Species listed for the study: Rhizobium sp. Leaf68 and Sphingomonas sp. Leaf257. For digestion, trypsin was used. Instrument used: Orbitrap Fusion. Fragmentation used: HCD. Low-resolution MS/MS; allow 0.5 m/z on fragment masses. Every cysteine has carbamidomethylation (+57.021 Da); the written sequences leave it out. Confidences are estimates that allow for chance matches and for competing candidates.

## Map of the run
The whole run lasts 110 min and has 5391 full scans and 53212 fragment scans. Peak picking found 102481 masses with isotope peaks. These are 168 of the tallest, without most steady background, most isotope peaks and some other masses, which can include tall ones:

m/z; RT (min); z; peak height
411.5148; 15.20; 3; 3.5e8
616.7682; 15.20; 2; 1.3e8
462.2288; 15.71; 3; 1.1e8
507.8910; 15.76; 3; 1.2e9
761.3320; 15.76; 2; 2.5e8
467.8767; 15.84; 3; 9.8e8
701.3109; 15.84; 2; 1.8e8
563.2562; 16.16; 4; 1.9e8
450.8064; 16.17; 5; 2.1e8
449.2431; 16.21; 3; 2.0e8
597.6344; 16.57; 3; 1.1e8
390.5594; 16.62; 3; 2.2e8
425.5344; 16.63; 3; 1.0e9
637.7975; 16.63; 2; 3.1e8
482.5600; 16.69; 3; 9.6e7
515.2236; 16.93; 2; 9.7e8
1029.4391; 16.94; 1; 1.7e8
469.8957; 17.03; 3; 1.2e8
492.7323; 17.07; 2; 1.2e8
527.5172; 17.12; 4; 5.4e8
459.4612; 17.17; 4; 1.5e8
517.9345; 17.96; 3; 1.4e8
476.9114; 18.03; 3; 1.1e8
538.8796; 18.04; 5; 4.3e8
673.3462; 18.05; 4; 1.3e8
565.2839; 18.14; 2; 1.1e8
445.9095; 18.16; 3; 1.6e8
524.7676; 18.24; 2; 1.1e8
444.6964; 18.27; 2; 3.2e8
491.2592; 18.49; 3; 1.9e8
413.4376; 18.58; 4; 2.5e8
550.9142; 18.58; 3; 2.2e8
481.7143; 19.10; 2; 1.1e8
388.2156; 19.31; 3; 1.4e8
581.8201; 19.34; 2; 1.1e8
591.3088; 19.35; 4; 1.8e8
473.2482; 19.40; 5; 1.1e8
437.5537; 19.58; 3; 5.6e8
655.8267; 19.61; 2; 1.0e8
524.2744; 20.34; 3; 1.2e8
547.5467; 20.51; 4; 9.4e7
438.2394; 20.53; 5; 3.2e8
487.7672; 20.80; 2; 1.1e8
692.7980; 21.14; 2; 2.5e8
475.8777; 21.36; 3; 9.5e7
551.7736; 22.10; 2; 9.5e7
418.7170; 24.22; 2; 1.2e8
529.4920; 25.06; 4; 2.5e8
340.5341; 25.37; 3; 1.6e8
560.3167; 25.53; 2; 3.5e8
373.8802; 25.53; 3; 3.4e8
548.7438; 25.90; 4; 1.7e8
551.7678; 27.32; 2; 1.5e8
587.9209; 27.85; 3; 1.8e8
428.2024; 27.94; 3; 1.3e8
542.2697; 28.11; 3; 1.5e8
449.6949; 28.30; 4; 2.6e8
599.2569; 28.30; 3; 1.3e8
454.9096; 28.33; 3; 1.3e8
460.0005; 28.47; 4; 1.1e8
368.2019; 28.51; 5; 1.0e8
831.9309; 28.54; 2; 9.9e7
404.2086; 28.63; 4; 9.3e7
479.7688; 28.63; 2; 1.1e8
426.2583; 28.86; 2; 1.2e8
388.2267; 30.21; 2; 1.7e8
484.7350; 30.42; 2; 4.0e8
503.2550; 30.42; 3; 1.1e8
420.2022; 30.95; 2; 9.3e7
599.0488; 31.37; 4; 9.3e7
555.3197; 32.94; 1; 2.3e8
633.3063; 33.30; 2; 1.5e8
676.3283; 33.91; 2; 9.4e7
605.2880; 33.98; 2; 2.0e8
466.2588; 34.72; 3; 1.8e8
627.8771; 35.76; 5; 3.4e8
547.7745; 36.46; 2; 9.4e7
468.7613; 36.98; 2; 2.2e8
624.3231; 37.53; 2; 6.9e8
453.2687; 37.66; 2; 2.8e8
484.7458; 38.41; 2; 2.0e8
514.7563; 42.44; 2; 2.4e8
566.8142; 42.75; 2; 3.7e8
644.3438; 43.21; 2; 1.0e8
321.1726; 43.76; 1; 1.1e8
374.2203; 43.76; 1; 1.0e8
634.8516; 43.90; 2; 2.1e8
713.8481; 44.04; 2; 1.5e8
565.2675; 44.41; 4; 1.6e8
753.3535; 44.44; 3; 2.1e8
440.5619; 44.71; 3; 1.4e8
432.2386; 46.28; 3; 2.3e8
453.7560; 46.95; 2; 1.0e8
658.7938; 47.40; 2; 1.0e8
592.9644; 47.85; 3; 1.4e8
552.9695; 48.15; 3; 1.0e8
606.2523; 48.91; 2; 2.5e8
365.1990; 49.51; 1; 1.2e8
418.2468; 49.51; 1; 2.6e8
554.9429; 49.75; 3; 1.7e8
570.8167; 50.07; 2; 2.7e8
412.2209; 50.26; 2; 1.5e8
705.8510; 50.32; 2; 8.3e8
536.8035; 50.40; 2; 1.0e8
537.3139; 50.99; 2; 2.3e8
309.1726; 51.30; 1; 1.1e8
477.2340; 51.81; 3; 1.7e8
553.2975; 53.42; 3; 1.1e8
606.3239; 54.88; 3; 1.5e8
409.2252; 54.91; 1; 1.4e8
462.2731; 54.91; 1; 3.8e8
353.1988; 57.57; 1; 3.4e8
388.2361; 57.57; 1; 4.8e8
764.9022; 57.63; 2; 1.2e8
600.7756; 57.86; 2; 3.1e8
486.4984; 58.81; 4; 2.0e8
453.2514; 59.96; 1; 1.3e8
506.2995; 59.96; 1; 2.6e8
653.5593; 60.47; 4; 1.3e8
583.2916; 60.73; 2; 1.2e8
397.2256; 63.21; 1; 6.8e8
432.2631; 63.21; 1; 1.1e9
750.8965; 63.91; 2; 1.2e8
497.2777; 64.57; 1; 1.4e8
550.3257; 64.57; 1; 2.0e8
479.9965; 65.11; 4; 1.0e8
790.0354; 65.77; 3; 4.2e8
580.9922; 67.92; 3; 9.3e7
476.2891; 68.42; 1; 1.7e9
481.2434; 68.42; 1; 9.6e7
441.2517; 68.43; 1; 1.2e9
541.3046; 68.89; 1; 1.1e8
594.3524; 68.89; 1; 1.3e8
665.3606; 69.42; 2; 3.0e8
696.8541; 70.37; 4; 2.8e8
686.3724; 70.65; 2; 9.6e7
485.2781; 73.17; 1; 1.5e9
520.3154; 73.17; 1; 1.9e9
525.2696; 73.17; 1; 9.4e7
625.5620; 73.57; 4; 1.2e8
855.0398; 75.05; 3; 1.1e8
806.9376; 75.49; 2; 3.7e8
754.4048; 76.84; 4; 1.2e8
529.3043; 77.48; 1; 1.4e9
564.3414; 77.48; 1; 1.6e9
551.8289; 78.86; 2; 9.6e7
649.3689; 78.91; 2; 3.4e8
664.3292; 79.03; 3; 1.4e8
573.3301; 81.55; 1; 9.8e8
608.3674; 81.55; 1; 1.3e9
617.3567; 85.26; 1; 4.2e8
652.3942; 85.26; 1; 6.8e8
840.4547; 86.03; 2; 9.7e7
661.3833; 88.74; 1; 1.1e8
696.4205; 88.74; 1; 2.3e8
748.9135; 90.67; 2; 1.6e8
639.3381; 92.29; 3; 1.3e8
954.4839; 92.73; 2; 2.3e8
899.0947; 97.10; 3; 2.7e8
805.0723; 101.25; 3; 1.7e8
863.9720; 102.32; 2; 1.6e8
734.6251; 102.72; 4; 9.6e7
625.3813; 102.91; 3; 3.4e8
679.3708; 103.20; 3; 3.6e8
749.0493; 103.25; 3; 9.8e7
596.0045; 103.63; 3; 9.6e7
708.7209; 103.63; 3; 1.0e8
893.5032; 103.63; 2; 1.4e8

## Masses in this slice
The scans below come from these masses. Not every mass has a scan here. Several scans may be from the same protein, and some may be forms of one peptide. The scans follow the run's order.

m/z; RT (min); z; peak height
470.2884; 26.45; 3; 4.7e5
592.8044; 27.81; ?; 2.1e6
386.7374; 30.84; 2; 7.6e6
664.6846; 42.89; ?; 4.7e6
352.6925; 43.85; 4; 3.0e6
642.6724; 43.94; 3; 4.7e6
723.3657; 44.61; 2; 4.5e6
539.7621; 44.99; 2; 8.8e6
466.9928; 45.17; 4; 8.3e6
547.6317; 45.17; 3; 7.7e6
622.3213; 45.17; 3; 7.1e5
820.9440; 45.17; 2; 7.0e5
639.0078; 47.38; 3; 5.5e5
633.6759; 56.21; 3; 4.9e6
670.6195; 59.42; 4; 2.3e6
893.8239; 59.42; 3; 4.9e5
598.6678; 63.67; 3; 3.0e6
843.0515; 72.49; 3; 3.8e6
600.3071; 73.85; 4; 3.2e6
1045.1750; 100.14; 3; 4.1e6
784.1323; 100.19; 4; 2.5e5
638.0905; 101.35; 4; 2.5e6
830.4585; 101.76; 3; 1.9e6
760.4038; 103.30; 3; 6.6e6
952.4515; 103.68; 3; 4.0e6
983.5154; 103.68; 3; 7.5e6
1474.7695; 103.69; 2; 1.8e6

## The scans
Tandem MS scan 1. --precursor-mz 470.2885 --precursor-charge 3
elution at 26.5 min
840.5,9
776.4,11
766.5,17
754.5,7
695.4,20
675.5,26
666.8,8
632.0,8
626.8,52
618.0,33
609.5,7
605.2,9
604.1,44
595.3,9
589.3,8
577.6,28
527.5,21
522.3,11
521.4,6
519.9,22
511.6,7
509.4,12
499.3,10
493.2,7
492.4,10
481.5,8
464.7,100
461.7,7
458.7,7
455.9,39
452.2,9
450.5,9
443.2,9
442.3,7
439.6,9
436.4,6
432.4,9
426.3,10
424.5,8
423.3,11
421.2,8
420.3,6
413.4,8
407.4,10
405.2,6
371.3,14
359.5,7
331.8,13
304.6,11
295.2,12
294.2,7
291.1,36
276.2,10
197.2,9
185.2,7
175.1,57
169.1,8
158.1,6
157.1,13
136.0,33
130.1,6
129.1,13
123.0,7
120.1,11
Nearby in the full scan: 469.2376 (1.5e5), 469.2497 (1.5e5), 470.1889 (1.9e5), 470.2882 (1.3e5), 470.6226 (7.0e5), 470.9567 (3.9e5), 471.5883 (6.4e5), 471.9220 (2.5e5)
Best candidate: RVGLTVAGRQPVR
Chance of being right: 99%
Other contenders: none found
Assignments:
157.1	b3++ or y1-H2O
175.1	y1
295.2	y8+++ or b3-H2O
371.3	y3
426.3	b4
455.9	b9++
464.7	parent-H2O+++
492.4	y9++
499.3	y4
509.4	b5-H2O
519.9	b10++
527.5	b5
577.6	y11++
618.0	b12++
626.8	y12++
754.5	b8

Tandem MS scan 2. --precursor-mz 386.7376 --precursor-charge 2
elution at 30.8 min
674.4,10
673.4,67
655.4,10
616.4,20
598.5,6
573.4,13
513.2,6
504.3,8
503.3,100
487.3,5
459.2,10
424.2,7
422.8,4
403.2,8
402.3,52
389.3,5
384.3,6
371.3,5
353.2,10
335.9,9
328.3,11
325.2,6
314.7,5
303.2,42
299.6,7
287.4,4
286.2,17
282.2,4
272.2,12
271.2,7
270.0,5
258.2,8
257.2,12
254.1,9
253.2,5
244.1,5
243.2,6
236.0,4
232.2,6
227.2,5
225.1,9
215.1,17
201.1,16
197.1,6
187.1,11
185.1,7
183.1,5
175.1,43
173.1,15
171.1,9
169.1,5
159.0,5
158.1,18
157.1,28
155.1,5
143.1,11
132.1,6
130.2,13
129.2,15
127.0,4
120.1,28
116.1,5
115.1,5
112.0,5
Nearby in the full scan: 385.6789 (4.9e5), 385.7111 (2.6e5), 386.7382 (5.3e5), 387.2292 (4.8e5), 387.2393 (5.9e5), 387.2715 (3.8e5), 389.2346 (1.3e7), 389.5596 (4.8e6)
Best candidate: VGLTVAGR
Chance of being right: 95%
Other contenders: none found
Assignments:
129.2	a2
157.1	b2
175.1	y1
215.1	y2-NH3
232.2	y2
286.2	y3-NH3
303.2	y3
353.2	b4-H2O
371.3	b4
384.3	y4-H2O
402.3	y4
403.2	y4 isotope
503.3	y5
504.3	y5 isotope
616.4	y6
655.4	y7-H2O
673.4	y7
674.4	y7 isotope

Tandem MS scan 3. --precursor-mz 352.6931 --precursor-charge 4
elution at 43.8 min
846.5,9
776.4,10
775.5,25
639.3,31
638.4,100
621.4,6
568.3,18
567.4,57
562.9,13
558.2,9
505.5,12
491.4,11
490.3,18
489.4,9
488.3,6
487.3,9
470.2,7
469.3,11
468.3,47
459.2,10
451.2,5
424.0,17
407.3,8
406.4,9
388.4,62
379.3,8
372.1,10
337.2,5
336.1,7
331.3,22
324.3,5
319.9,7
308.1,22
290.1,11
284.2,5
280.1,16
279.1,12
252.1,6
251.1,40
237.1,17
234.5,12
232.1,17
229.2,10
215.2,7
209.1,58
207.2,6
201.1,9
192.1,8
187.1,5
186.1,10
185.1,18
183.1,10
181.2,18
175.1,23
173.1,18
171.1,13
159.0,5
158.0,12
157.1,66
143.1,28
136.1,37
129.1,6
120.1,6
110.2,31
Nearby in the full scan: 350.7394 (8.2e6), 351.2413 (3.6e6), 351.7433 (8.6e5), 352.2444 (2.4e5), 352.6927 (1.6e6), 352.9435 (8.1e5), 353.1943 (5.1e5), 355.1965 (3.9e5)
Best candidate: VALDYAHAVHVGR
Chance of being right: 99%
Other contenders: none found
Assignments:
110.2	H immonium
136.1	Y immonium
143.1	a2
157.1	y1-H2O
171.1	b2
175.1	y1
215.2	y2-NH3
232.1	y2
284.2	b3
308.1	b6-H2O++
319.9	y6++
331.3	y3
379.3	y7-H2O++
388.4	y7++
424.0	y8++
451.2	y4-NH3
468.3	y4
469.3	y4 isotope
505.5	y9++
562.9	y10++
567.4	y5
568.3	y5 isotope
621.4	y6-NH3
638.4	y6
639.3	y6 isotope
775.5	y7
776.4	y7 isotope
846.5	y8

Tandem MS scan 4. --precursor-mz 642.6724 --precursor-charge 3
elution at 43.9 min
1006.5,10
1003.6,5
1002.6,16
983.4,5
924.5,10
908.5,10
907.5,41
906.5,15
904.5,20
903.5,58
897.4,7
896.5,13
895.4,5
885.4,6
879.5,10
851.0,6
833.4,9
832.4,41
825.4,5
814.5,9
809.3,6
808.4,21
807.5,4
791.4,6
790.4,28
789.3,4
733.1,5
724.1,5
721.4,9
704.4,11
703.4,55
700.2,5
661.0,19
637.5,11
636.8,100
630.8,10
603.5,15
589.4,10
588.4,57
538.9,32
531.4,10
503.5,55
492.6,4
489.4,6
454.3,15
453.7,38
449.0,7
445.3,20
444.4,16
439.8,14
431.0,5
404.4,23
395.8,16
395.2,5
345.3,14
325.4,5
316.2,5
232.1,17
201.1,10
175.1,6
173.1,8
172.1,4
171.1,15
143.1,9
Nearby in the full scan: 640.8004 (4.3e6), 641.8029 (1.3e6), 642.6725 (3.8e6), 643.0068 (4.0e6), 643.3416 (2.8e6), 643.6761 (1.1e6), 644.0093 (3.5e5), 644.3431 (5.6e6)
Best candidate: QPVREGASVVAEDGSVIGR
Chance of being right: 99%
Other contenders: none found
Assignments:
173.1	y3++
175.1	y1
232.1	y2
345.3	y3
444.4	y4
453.7	b9-H2O++
503.5	b10-H2O++
531.4	y5
538.9	b11-H2O++
588.4	y6
589.4	y6 isotope
603.5	b12-H2O++
630.8	y13++
636.8	parent-H2O+++
661.0	b13-H2O++
703.4	y7
704.4	y7 isotope
721.4	b7-NH3
807.5	b8-H2O
808.4	b8-NH3
809.3	b8-NH3 isotope
814.5	y8-H2O
825.4	b8
832.4	y8
833.4	y8 isotope
851.0	y17++
885.4	y9-H2O
903.5	y9
904.5	y9 isotope
906.5	b9-H2O
924.5	b9
1002.6	y10
1003.6	y10 isotope
1006.5	b10-NH3

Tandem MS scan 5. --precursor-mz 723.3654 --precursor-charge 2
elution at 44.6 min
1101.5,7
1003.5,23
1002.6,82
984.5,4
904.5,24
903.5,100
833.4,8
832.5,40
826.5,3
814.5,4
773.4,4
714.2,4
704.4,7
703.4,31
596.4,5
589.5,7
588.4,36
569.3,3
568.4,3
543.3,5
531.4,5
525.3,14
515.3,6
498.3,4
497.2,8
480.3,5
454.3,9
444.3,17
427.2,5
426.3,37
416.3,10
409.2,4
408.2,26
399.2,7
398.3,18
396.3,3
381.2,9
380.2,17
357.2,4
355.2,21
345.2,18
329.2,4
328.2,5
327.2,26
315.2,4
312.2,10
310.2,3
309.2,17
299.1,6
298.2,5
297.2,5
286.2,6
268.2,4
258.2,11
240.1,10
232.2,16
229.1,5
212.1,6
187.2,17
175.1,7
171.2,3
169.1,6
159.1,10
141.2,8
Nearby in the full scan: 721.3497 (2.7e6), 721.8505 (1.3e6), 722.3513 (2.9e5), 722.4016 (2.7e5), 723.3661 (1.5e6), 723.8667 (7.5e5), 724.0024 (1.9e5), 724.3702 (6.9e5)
Against scan 4, the neutral mass is about 480.28 Da lighter. The peaks in common include scan 4's y1, y2, y5, y6, y7, y8, y9 and y10.
Best candidate: EGASVVAEDGSVIGR
Chance of being right: 99%
Other contenders: none found
Assignments:
159.1	a2
169.1	b2-H2O
175.1	y1
187.2	b2
232.2	y2
240.1	b3-H2O
258.2	b3
327.2	b4-H2O
345.2	b4 or y3
416.3	a5
426.3	b5-H2O or y4-H2O
444.3	b5 or y4
515.3	a6
525.3	b6-H2O
531.4	y5
543.3	b6
588.4	y6
589.5	y6 isotope
596.4	b7-H2O
703.4	y7
704.4	y7 isotope
814.5	y8-H2O
832.5	y8
833.4	y8 isotope
903.5	y9
904.5	y9 isotope
1002.6	y10
1003.5	y10 isotope

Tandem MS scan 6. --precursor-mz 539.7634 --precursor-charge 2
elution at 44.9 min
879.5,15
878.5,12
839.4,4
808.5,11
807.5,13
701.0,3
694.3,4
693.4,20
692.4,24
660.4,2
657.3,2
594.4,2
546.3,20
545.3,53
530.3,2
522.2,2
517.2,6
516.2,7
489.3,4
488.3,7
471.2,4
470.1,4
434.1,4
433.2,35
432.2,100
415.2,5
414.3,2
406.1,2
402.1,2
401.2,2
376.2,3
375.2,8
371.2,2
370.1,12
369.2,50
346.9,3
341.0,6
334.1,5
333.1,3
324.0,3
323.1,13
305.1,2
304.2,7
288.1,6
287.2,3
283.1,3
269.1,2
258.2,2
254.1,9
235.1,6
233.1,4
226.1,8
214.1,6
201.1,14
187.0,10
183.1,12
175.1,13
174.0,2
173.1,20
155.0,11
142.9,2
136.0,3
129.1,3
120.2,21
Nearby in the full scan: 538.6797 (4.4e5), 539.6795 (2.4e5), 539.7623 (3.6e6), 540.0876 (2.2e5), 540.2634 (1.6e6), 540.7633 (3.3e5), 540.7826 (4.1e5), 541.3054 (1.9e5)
Best candidate: EAADFLGAER
Chance of being right: 99%
Other contenders: none found
Assignments:
120.2	F immonium
173.1	a2
175.1	y1
183.1	b2-H2O
201.1	b2
254.1	b3-H2O
287.2	y2-NH3
304.2	y2
369.2	b4-H2O
370.1	b4-H2O isotope
375.2	y3
376.2	y3 isotope
414.3	y4-H2O
415.2	y4-NH3
432.2	y4
433.2	y4 isotope
516.2	b5-H2O
545.3	y5
546.3	y5 isotope
692.4	y6
807.5	y7
878.5	y8

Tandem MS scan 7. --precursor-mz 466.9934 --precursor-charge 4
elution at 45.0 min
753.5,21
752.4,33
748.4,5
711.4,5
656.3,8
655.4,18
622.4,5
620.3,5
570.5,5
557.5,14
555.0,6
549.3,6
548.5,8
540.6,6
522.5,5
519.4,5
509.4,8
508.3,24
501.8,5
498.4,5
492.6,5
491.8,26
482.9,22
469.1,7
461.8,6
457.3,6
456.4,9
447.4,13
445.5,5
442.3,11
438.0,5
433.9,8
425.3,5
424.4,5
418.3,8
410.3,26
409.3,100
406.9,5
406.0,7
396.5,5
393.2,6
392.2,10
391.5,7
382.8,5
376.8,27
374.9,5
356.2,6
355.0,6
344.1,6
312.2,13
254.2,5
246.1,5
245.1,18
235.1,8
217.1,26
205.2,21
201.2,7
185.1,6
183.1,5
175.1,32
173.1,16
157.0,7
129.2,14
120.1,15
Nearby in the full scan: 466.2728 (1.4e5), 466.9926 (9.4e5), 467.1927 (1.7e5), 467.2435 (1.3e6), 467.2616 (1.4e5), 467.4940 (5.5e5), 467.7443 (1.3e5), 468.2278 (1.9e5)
Best candidate: GKTHDATVTAMPFVPHR
Chance of being right: 99%
Other contenders: none found
Assignments:
120.1	F immonium
175.1	y1
205.2	y3++
312.2	y2
376.8	y6++
392.2	y3-NH3
409.3	y3
410.3	y3 isotope
442.3	y7++
456.4	b9++
482.9	b10-H2O++
491.8	b10++
508.3	y4
509.4	y4 isotope
557.5	b11++
655.4	y5
656.3	y5 isotope
711.4	b7
752.4	y6
753.5	y6 isotope

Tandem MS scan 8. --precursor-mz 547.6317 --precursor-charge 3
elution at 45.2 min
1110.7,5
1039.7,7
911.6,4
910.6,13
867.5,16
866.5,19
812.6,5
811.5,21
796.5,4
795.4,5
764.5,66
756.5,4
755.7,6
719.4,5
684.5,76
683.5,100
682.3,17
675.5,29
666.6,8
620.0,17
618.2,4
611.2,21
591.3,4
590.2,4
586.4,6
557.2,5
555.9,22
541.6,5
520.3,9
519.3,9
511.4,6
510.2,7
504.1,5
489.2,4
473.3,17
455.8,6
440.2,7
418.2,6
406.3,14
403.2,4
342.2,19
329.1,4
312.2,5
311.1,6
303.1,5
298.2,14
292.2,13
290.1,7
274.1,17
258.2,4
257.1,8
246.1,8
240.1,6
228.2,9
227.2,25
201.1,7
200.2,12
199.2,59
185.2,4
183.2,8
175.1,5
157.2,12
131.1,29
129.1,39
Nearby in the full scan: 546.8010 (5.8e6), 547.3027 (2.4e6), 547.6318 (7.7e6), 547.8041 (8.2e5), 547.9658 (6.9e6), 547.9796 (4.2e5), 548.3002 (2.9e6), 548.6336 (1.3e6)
Best candidate: LCEQAEVKPIGLGAR
Chance of being right: 99%
Other contenders: none found
Assignments:
157.2	y1-H2O
175.1	y1
246.1	y2
274.1	b2
303.1	y3
342.2	y7++
403.2	b3
406.3	y8++
455.8	y9++
473.3	y5
519.3	b9-H2O++
520.3	y10++
555.9	y11++
586.4	y6
620.0	y12++
675.5	y13-H2O++
683.5	y7
764.5	y14++
811.5	y8
812.6	y8 isotope
910.6	y9
911.6	y9 isotope
1039.7	y10
1110.7	y11

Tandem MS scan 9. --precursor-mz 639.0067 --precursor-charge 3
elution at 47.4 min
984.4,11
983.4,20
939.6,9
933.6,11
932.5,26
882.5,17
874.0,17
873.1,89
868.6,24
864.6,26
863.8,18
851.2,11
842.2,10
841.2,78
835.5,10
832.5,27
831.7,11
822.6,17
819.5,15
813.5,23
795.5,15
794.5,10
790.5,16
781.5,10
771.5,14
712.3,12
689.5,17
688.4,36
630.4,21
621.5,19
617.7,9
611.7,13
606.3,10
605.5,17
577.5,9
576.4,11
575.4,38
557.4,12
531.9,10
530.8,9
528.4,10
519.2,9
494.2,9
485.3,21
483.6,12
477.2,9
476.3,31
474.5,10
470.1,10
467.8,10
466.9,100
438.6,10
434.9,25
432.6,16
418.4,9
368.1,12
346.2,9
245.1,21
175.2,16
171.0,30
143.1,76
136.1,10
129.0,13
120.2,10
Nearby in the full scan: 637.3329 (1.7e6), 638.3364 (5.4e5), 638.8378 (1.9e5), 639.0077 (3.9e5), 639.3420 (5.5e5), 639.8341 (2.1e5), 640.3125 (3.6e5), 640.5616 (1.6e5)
Best candidate: AVTGRPGNETPM(ox)LVSTIR
Chance of being right: 99%
Other contenders: none found
Assignments:
143.1	a2
171.0	b2
175.2	y1
418.4	y7++
466.9	y8++
476.3	y4
477.2	y4 isotope
485.3	b5
531.9	b11-H2O++
575.4	y5
576.4	y5 isotope
688.4	y6
689.5	y6 isotope
822.6	y15++
835.5	y7
873.1	y16++
882.5	b9
932.5	y8
933.6	y8 isotope
983.4	b10
984.4	b10 isotope

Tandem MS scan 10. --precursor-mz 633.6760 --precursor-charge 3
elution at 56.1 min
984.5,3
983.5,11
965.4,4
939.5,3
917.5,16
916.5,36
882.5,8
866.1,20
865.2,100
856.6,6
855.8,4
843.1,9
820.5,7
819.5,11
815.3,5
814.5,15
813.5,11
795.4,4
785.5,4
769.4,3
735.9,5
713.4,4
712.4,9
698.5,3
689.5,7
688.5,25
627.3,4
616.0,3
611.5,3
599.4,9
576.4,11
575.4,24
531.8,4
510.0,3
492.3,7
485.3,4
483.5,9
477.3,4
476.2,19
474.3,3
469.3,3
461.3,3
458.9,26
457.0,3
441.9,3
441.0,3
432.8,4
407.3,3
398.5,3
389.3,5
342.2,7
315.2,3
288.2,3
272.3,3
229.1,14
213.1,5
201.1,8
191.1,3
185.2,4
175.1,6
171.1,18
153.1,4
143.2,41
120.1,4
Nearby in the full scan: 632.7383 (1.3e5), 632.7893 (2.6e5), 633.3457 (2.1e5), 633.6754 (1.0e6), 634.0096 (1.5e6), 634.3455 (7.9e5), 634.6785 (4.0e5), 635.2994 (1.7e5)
Relative to scan 9, the neutral mass is about 15.99 Da lighter. The peaks in common include scan 9's b2, b5, b9, b10, y1, y4, y5 and y6. Shifted by that mass, divided by the ion's charge: scan 9's y7 to 819.5, y8 to 916.5, y8++ to 458.9, y15++ to 814.5, y16++ to 865.2.
Best candidate: AVTGRPGNETPMLVSTIR
Chance of being right: 99%
Other contenders: none found
Assignments:
143.2	a2
153.1	b2-H2O
171.1	b2
175.1	y1
272.3	b3
288.2	y2
389.3	y3
458.9	y8++
476.2	y4
477.3	y4 isotope
483.5	b10-H2O++
485.3	b5
492.3	b10++
575.4	y5
576.4	y5 isotope
688.5	y6
689.5	y6 isotope
712.4	b14++
814.5	y15++
819.5	y7
820.5	y7 isotope
865.2	y16++
882.5	b9
916.5	y8
917.5	y8 isotope
965.4	b10-H2O
983.5	b10
984.5	b10 isotope

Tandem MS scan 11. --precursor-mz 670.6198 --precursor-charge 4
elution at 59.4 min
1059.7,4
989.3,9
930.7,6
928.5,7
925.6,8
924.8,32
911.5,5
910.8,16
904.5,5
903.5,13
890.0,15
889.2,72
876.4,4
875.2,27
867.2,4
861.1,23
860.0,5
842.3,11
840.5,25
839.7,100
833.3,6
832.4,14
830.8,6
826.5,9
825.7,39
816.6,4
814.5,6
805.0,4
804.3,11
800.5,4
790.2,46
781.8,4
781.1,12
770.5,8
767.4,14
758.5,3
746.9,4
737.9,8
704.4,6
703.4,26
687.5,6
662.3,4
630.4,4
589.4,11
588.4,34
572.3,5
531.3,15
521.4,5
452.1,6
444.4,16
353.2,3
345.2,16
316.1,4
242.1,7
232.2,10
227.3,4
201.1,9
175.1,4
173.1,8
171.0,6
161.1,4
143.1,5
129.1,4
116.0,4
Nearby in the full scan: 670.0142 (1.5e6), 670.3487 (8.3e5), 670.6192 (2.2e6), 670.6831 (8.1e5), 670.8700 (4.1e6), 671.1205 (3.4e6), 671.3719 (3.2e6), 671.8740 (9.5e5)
Against scan 4, the neutral mass is about 753.45 Da heavier. Shared peaks include that scan's y3, y4, y5, y6, y7, y8, y9 and y13++.
Best candidate: VGLTVAGRQPVREGASVVAEDGSVIGR
Chance of being right: 99%
Other contenders: none found
Assignments:
129.1	a2
175.1	y1
232.2	y2
242.1	a3
345.2	y3
353.2	b4-H2O
444.4	y4
531.3	y5
588.4	y6
589.4	y6 isotope
630.4	y13++
703.4	y7
704.4	y7 isotope
770.5	y23+++
781.1	b16-H2O++
790.2	b16++
804.3	y24+++
814.5	y8-H2O
832.4	y8
833.3	y8 isotope
839.7	b17++
861.1	y26+++
889.2	b18++
903.5	y9
904.5	y9 isotope
924.8	b19++
989.3	b20++

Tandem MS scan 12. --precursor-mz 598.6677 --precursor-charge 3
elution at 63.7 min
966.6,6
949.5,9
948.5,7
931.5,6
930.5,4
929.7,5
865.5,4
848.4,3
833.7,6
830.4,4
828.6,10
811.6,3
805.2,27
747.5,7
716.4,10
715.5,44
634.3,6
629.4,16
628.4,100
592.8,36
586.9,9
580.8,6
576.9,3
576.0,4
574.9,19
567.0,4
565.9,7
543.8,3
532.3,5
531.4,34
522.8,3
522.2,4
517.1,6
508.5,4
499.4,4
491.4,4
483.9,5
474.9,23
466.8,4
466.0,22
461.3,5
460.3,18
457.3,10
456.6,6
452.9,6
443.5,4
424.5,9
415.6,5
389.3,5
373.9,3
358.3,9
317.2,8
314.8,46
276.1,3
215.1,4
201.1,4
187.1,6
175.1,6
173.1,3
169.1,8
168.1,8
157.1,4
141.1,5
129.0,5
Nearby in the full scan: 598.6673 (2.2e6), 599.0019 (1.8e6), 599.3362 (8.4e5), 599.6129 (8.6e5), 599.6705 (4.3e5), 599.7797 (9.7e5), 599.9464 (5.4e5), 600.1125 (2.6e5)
Best candidate: unidentified

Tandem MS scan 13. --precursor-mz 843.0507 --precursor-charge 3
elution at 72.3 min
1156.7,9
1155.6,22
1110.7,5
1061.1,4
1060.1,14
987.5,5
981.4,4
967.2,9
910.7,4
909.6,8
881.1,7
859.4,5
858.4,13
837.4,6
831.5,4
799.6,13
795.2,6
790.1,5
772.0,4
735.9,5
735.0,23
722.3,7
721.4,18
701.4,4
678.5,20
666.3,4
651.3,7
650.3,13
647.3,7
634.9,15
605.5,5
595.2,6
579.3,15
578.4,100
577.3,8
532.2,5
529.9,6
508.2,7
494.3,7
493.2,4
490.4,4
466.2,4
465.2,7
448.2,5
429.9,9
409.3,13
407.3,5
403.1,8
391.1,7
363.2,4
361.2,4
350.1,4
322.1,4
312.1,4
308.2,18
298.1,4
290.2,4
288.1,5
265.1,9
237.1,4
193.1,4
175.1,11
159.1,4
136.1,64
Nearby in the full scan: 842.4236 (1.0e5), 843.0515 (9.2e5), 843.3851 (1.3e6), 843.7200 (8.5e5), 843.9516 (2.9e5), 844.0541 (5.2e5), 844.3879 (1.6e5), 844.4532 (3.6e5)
Best candidate: SGYTGEDGYEISIPAEHAAAFADR
Chance of being right: 99%
Other contenders: none found
Assignments:
136.1	Y immonium
175.1	y1
308.2	b3
361.2	y3
391.1	b4-H2O
409.3	b4
429.9	y8++
448.2	b5-H2O
494.3	y9++
508.2	y4
577.3	b6-H2O
578.4	y11++
579.3	y5
595.2	b6
634.9	y12++
650.3	y6
651.3	y6 isotope
678.5	y13++
721.4	y7
722.3	y7 isotope
735.0	y14++
799.6	y15++
858.4	y8
859.4	y8 isotope
881.1	y16++
909.6	y17++
967.2	y18++
987.5	y9
1060.1	y20++
1155.6	y11
1156.7	y11 isotope

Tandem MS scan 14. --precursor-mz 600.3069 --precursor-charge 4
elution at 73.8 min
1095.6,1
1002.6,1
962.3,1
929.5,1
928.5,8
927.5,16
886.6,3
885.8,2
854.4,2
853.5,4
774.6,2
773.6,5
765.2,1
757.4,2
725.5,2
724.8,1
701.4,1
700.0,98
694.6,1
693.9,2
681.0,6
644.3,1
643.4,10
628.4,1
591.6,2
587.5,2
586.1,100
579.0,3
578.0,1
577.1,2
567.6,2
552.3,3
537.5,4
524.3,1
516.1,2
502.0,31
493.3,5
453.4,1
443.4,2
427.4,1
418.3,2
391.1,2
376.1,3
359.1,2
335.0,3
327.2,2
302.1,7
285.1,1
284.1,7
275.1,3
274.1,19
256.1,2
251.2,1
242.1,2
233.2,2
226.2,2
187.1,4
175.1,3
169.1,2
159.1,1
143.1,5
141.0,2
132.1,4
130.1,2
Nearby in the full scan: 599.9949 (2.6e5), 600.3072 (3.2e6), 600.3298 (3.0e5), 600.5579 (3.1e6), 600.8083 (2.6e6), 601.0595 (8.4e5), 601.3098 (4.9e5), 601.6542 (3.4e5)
Best candidate: DWGIRPQPYDPAPGFAEAVRR
Chance of being right: 99%
Other contenders: none found
Assignments:
175.1	y1
274.1	a2
284.1	b2-H2O
302.1	b2
359.1	b3
391.1	y11+++
502.0	y9++
516.1	y14+++
537.5	y10++
586.1	y11++
643.4	y12++ or y17+++
700.0	y19+++
773.6	y14++
853.5	b7
854.4	b7 isotope
885.8	y16++

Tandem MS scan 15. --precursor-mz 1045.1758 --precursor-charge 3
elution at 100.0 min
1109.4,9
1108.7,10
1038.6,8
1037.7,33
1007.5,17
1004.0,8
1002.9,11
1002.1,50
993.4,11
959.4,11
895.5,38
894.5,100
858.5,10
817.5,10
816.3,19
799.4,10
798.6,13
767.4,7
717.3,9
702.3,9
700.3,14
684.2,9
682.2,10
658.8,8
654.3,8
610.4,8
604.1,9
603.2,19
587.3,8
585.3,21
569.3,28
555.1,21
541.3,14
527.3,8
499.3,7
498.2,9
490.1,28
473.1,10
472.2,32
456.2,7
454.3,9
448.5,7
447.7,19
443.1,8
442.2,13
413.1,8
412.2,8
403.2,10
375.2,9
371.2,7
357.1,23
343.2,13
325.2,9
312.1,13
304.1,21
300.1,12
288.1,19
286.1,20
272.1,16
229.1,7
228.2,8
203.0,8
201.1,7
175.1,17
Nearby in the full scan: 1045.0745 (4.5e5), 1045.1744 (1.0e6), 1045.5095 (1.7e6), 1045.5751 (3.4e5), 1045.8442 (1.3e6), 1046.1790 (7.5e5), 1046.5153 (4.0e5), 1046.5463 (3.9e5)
Best candidate: SDTADLNVEDAPEGQEIIQTLPLDAWHR
Chance of being right: 99%
Other contenders: none found
Assignments:
175.1	y1
203.0	b2
286.1	b3-H2O
304.1	b3
312.1	y2
357.1	b4-H2O
375.2	b4
447.7	y7++
472.2	b5-H2O
473.1	b5-H2O isotope
490.1	b5
498.2	y3
569.3	y4
585.3	b6-H2O
603.2	b6
604.1	b6 isotope
684.2	y5
717.3	b7
816.3	b8
817.5	b8 isotope
894.5	y7
895.5	y7 isotope
1002.1	y17++
1007.5	y8
1037.7	y18++

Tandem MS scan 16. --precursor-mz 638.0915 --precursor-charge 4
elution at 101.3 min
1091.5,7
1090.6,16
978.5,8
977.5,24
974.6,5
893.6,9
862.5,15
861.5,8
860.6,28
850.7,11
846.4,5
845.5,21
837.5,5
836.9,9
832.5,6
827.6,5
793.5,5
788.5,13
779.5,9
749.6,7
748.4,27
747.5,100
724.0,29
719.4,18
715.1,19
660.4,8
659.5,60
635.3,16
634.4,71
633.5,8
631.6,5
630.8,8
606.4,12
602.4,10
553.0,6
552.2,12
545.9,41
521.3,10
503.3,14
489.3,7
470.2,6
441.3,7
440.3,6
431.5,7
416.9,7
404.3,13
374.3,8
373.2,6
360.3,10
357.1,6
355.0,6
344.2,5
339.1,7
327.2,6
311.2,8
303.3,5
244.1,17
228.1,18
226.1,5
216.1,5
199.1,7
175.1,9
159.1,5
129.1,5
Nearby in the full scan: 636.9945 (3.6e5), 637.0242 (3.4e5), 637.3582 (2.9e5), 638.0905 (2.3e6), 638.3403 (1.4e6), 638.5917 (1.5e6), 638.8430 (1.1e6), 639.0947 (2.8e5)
Best candidate: NRYSLLLNEEGGILDDLMVTKR
Chance of being right: 99%
Other contenders: none found
Assignments:
175.1	y1
303.3	y2
374.3	b6++ or y6++
404.3	y3
489.3	y8++
503.3	y4
521.3	b4
545.9	y9++
552.2	b9++
602.4	y10++
606.4	a5
630.8	y11++
634.4	y5 or b5
659.5	y12++
715.1	y13-H2O++
719.4	a6
724.0	y13++
747.5	y6 or b6
779.5	y14-H2O++
788.5	y14++
832.5	a7
845.5	y15++ or y7-NH3
860.6	b7
861.5	b7 isotope
862.5	y7
974.6	b8
977.5	y8
978.5	y8 isotope
1090.6	y9
1091.5	y9 isotope

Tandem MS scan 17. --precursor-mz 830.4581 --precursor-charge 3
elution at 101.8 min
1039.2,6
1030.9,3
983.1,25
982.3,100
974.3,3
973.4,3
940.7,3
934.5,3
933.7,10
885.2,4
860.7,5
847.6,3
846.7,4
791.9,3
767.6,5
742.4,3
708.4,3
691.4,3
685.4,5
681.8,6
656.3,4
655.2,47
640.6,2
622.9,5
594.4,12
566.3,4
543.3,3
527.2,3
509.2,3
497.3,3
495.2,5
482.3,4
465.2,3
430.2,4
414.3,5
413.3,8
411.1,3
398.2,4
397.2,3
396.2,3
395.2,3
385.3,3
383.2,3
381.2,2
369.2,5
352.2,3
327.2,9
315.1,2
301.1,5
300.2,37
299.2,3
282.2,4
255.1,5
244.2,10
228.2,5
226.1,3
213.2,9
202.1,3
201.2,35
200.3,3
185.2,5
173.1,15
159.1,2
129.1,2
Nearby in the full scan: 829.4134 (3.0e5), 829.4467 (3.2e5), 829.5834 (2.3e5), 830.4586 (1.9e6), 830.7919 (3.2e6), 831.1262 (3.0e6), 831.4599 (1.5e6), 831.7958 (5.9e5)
Best candidate: SIVLNPPWNVPSSIANKELWPK
Chance of being right: 99%
Other contenders: none found
Assignments:
159.1	W immonium
173.1	a2
201.2	b2
244.2	y2
282.2	b3-H2O
300.2	b3
395.2	b4-H2O
413.3	b4
430.2	y3
527.2	b5
543.3	y4
655.2	y17+++
685.4	y12++
933.7	y16++
982.3	y17++
1039.2	y18++

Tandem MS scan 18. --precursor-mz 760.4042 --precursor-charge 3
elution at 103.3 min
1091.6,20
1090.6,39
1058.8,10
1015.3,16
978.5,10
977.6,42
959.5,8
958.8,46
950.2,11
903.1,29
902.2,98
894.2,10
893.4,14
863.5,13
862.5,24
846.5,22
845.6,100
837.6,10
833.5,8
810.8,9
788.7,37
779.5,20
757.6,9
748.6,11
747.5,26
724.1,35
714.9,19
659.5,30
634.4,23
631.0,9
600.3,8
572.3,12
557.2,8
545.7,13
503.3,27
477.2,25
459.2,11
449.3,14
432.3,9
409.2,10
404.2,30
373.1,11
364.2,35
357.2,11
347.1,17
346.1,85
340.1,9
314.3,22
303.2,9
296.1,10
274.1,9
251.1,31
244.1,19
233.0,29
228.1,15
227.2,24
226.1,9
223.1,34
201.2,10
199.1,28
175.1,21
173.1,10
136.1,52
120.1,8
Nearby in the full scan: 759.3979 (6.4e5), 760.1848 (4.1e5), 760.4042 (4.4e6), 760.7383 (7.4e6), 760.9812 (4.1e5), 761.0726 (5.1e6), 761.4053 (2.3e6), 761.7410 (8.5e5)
Against scan 16, this peptide measures about 270.15 Da lighter. The peaks in common include that scan's y4, y7, y8, y9, y11++, y12++, y13++ and y14++. Shifted by that mass: scan 16's b4 to 251.1 (b2 here).
Best candidate: YSLLLNEEGGILDDLMVTKR
Chance of being right: 99%
Other contenders: none found
Assignments:
136.1	Y immonium
175.1	y1
223.1	a2
251.1	b2
303.2	y2
346.1	b3-H2O
364.2	b3
404.2	y3
449.3	a4
459.2	b4-H2O
477.2	b4
503.3	y4
572.3	b5-H2O
631.0	y11++
634.4	y5
659.5	y12++
724.1	y13++
747.5	y6
748.6	y6 isotope
788.7	y14++
833.5	b7
845.6	y15++
862.5	y7
863.5	y7 isotope
902.2	y16++
958.8	y17++
977.6	y8
978.5	y8 isotope
1015.3	y18++
1058.8	y19++
1090.6	y9
1091.6	y9 isotope

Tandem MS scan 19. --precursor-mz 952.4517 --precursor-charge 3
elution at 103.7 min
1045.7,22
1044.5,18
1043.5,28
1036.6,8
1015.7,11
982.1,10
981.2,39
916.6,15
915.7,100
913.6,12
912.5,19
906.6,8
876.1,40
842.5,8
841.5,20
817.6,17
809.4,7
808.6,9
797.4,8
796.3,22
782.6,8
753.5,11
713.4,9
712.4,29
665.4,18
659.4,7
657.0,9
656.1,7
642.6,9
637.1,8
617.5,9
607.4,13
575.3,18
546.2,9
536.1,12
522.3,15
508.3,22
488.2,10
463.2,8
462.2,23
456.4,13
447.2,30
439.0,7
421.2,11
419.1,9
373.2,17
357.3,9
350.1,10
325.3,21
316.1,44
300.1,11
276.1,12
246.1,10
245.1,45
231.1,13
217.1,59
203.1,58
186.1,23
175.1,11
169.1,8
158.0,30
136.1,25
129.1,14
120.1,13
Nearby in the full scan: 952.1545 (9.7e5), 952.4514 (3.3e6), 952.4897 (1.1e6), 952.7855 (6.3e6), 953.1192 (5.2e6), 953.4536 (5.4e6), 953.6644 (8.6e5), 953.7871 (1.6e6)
Best candidate: MVPFAGYEMPVQYEGIMAEHLWTR
Chance of being right: 99%
Other contenders: none found
Assignments:
120.1	F immonium
136.1	Y immonium
175.1	y1
203.1	a2
231.1	b2
276.1	y2
300.1	a3
421.2	y6++
462.2	y3
463.2	y3 isotope
522.3	y8++
546.2	b5
575.3	y4
607.4	y10++
712.4	y5
713.4	y5 isotope
753.5	y12++
817.6	y13++
841.5	y6
842.5	y6 isotope
876.1	y22+++
912.5	y7
913.6	y7 isotope
915.7	y15++
981.2	y16++
1043.5	y8
1044.5	y8 isotope
1045.7	y17++

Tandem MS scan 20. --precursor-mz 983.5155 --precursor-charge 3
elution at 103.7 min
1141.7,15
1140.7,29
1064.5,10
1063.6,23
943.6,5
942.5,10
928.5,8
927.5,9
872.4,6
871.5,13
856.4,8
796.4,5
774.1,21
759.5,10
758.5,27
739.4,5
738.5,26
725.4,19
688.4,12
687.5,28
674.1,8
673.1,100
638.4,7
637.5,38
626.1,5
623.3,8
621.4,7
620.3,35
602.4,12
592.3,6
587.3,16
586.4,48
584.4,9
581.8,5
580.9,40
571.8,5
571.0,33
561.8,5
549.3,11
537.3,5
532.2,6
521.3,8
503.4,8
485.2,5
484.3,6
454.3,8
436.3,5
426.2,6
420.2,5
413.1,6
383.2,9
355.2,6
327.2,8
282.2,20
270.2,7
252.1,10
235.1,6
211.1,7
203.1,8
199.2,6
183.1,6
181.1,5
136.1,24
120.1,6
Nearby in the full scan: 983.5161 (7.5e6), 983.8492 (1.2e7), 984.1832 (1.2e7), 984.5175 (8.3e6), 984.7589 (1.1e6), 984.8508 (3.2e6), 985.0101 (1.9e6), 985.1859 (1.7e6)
Best candidate: VTSGGFAPSMGAPIAMAYVPTALATPGTALK
Chance of being right: 90%
Other contenders: none found
Assignments:
120.1	F immonium
136.1	Y immonium
183.1	b2-H2O
270.2	b3-H2O
327.2	b4-H2O
436.3	y9++
521.3	a6
549.3	b6
571.0	y12++
580.9	b13++
586.4	y6
587.3	y6 isotope
592.3	a7
602.4	b7-H2O
620.3	b7
621.4	b7 isotope
637.5	b14++
673.1	b15++
687.5	y7
688.4	y7 isotope
738.5	b16++
758.5	y8
759.5	y8 isotope
774.1	b17++
871.5	y9
872.4	y9 isotope
942.5	y10
1063.6	b12
1064.5	b12 isotope
1140.7	y12
1141.7	y12 isotope

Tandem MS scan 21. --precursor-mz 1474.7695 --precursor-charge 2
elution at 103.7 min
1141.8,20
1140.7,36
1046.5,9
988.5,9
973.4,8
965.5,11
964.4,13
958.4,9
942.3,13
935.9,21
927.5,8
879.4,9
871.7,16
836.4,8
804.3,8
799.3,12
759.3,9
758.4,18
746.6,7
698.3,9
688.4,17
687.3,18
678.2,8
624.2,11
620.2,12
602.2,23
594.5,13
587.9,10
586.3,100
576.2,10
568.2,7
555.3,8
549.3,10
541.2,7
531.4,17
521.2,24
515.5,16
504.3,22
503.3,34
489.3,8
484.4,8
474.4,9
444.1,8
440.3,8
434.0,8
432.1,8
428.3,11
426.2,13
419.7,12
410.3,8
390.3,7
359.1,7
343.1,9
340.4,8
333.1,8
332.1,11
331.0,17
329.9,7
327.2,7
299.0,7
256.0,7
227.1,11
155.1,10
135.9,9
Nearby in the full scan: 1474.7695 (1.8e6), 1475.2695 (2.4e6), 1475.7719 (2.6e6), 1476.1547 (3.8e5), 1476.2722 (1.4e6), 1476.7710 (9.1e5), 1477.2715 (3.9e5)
Same neutral mass as scan 20, at another charge and at about the same time. The peaks in common include scan 20's b6, b7, y6, y7, y8, y9, y10 and y12.
Best candidate: VTSGGFAPSMGAPIAMAYVPTALATPGTALK
Chance of being right: 90%
Other contenders: none found
Assignments:
135.9	Y immonium
327.2	b4-H2O
331.0	y3
432.1	y4
489.3	y5
521.2	a6
549.3	b6
568.2	y6-H2O
586.3	y6
602.2	b7-H2O
620.2	b7
687.3	y7
758.4	y8
759.3	y8 isotope
804.3	b9
871.7	y9
942.3	y10
964.4	a11
1140.7	y12
1141.8	y12 isotope

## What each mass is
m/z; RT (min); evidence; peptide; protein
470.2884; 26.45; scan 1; RVGLTVAGRQPVR; gcvT
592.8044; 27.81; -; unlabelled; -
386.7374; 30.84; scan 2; VGLTVAGR; gcvT
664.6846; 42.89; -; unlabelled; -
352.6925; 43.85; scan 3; VALDYAHAVHVGR; L,D-transpeptidase family protein (A0ABU5LM22)
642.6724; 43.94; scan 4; QPVREGASVVAEDGSVIGR; gcvT
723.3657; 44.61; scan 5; EGASVVAEDGSVIGR; gcvT
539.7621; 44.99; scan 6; EAADFLGAER; gcvT
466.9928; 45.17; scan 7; GKTHDATVTAMPFVPHR; a variant or close relative of gcvT
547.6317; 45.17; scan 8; LCEQAEVKPIGLGAR; gcvT
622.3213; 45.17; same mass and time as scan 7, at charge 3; GKTHDATVTAMPFVPHR; a variant or close relative of gcvT
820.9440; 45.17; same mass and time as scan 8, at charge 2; LCEQAEVKPIGLGAR; gcvT
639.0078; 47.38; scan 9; AVTGRPGNETPM(ox)LVSTIR; L,D-transpeptidase family protein (A0ABU5LM22)
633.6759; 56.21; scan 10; AVTGRPGNETPMLVSTIR; L,D-transpeptidase family protein (A0ABU5LM22)
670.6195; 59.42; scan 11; VGLTVAGRQPVREGASVVAEDGSVIGR; gcvT
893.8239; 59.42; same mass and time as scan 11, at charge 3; VGLTVAGRQPVREGASVVAEDGSVIGR; gcvT
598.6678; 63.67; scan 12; unlabelled; -
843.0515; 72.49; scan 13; SGYTGEDGYEISIPAEHAAAFADR; gcvT
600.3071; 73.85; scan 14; DWGIRPQPYDPAPGFAEAVRR; L,D-transpeptidase family protein (A0ABU5LM22)
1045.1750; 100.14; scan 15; SDTADLNVEDAPEGQEIIQTLPLDAWHR; gcvT
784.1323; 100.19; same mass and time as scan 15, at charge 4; SDTADLNVEDAPEGQEIIQTLPLDAWHR; gcvT
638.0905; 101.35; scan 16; NRYSLLLNEEGGILDDLMVTKR; gcvT
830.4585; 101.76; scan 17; SIVLNPPWNVPSSIANKELWPK; L,D-transpeptidase family protein (A0ABU5LM22)
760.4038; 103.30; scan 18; YSLLLNEEGGILDDLMVTKR; gcvT
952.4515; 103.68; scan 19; MVPFAGYEMPVQYEGIMAEHLWTR; gcvT
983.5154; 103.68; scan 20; VTSGGFAPSMGAPIAMAYVPTALATPGTALK; gcvT
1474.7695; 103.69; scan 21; VTSGGFAPSMGAPIAMAYVPTALATPGTALK; gcvT

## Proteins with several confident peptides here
- Scans 1, 2, 4, 5, 6, 7, 8, 11, 13, 15, 16, 18, 19, 20 and 21: 14 peptides of aminomethyltransferase (gcvT, A0ABU5LTX0, Sphingomonas sanguinis) or of its close relatives.
- Scans 3, 9, 10, 14 and 17: 4 peptides of L,D-transpeptidase family protein (N4G62_02930, A0ABU5LM22, Sphingomonas sanguinis). These scans cover residues 118-130, 139-159 and 317-356 of its 515 residues.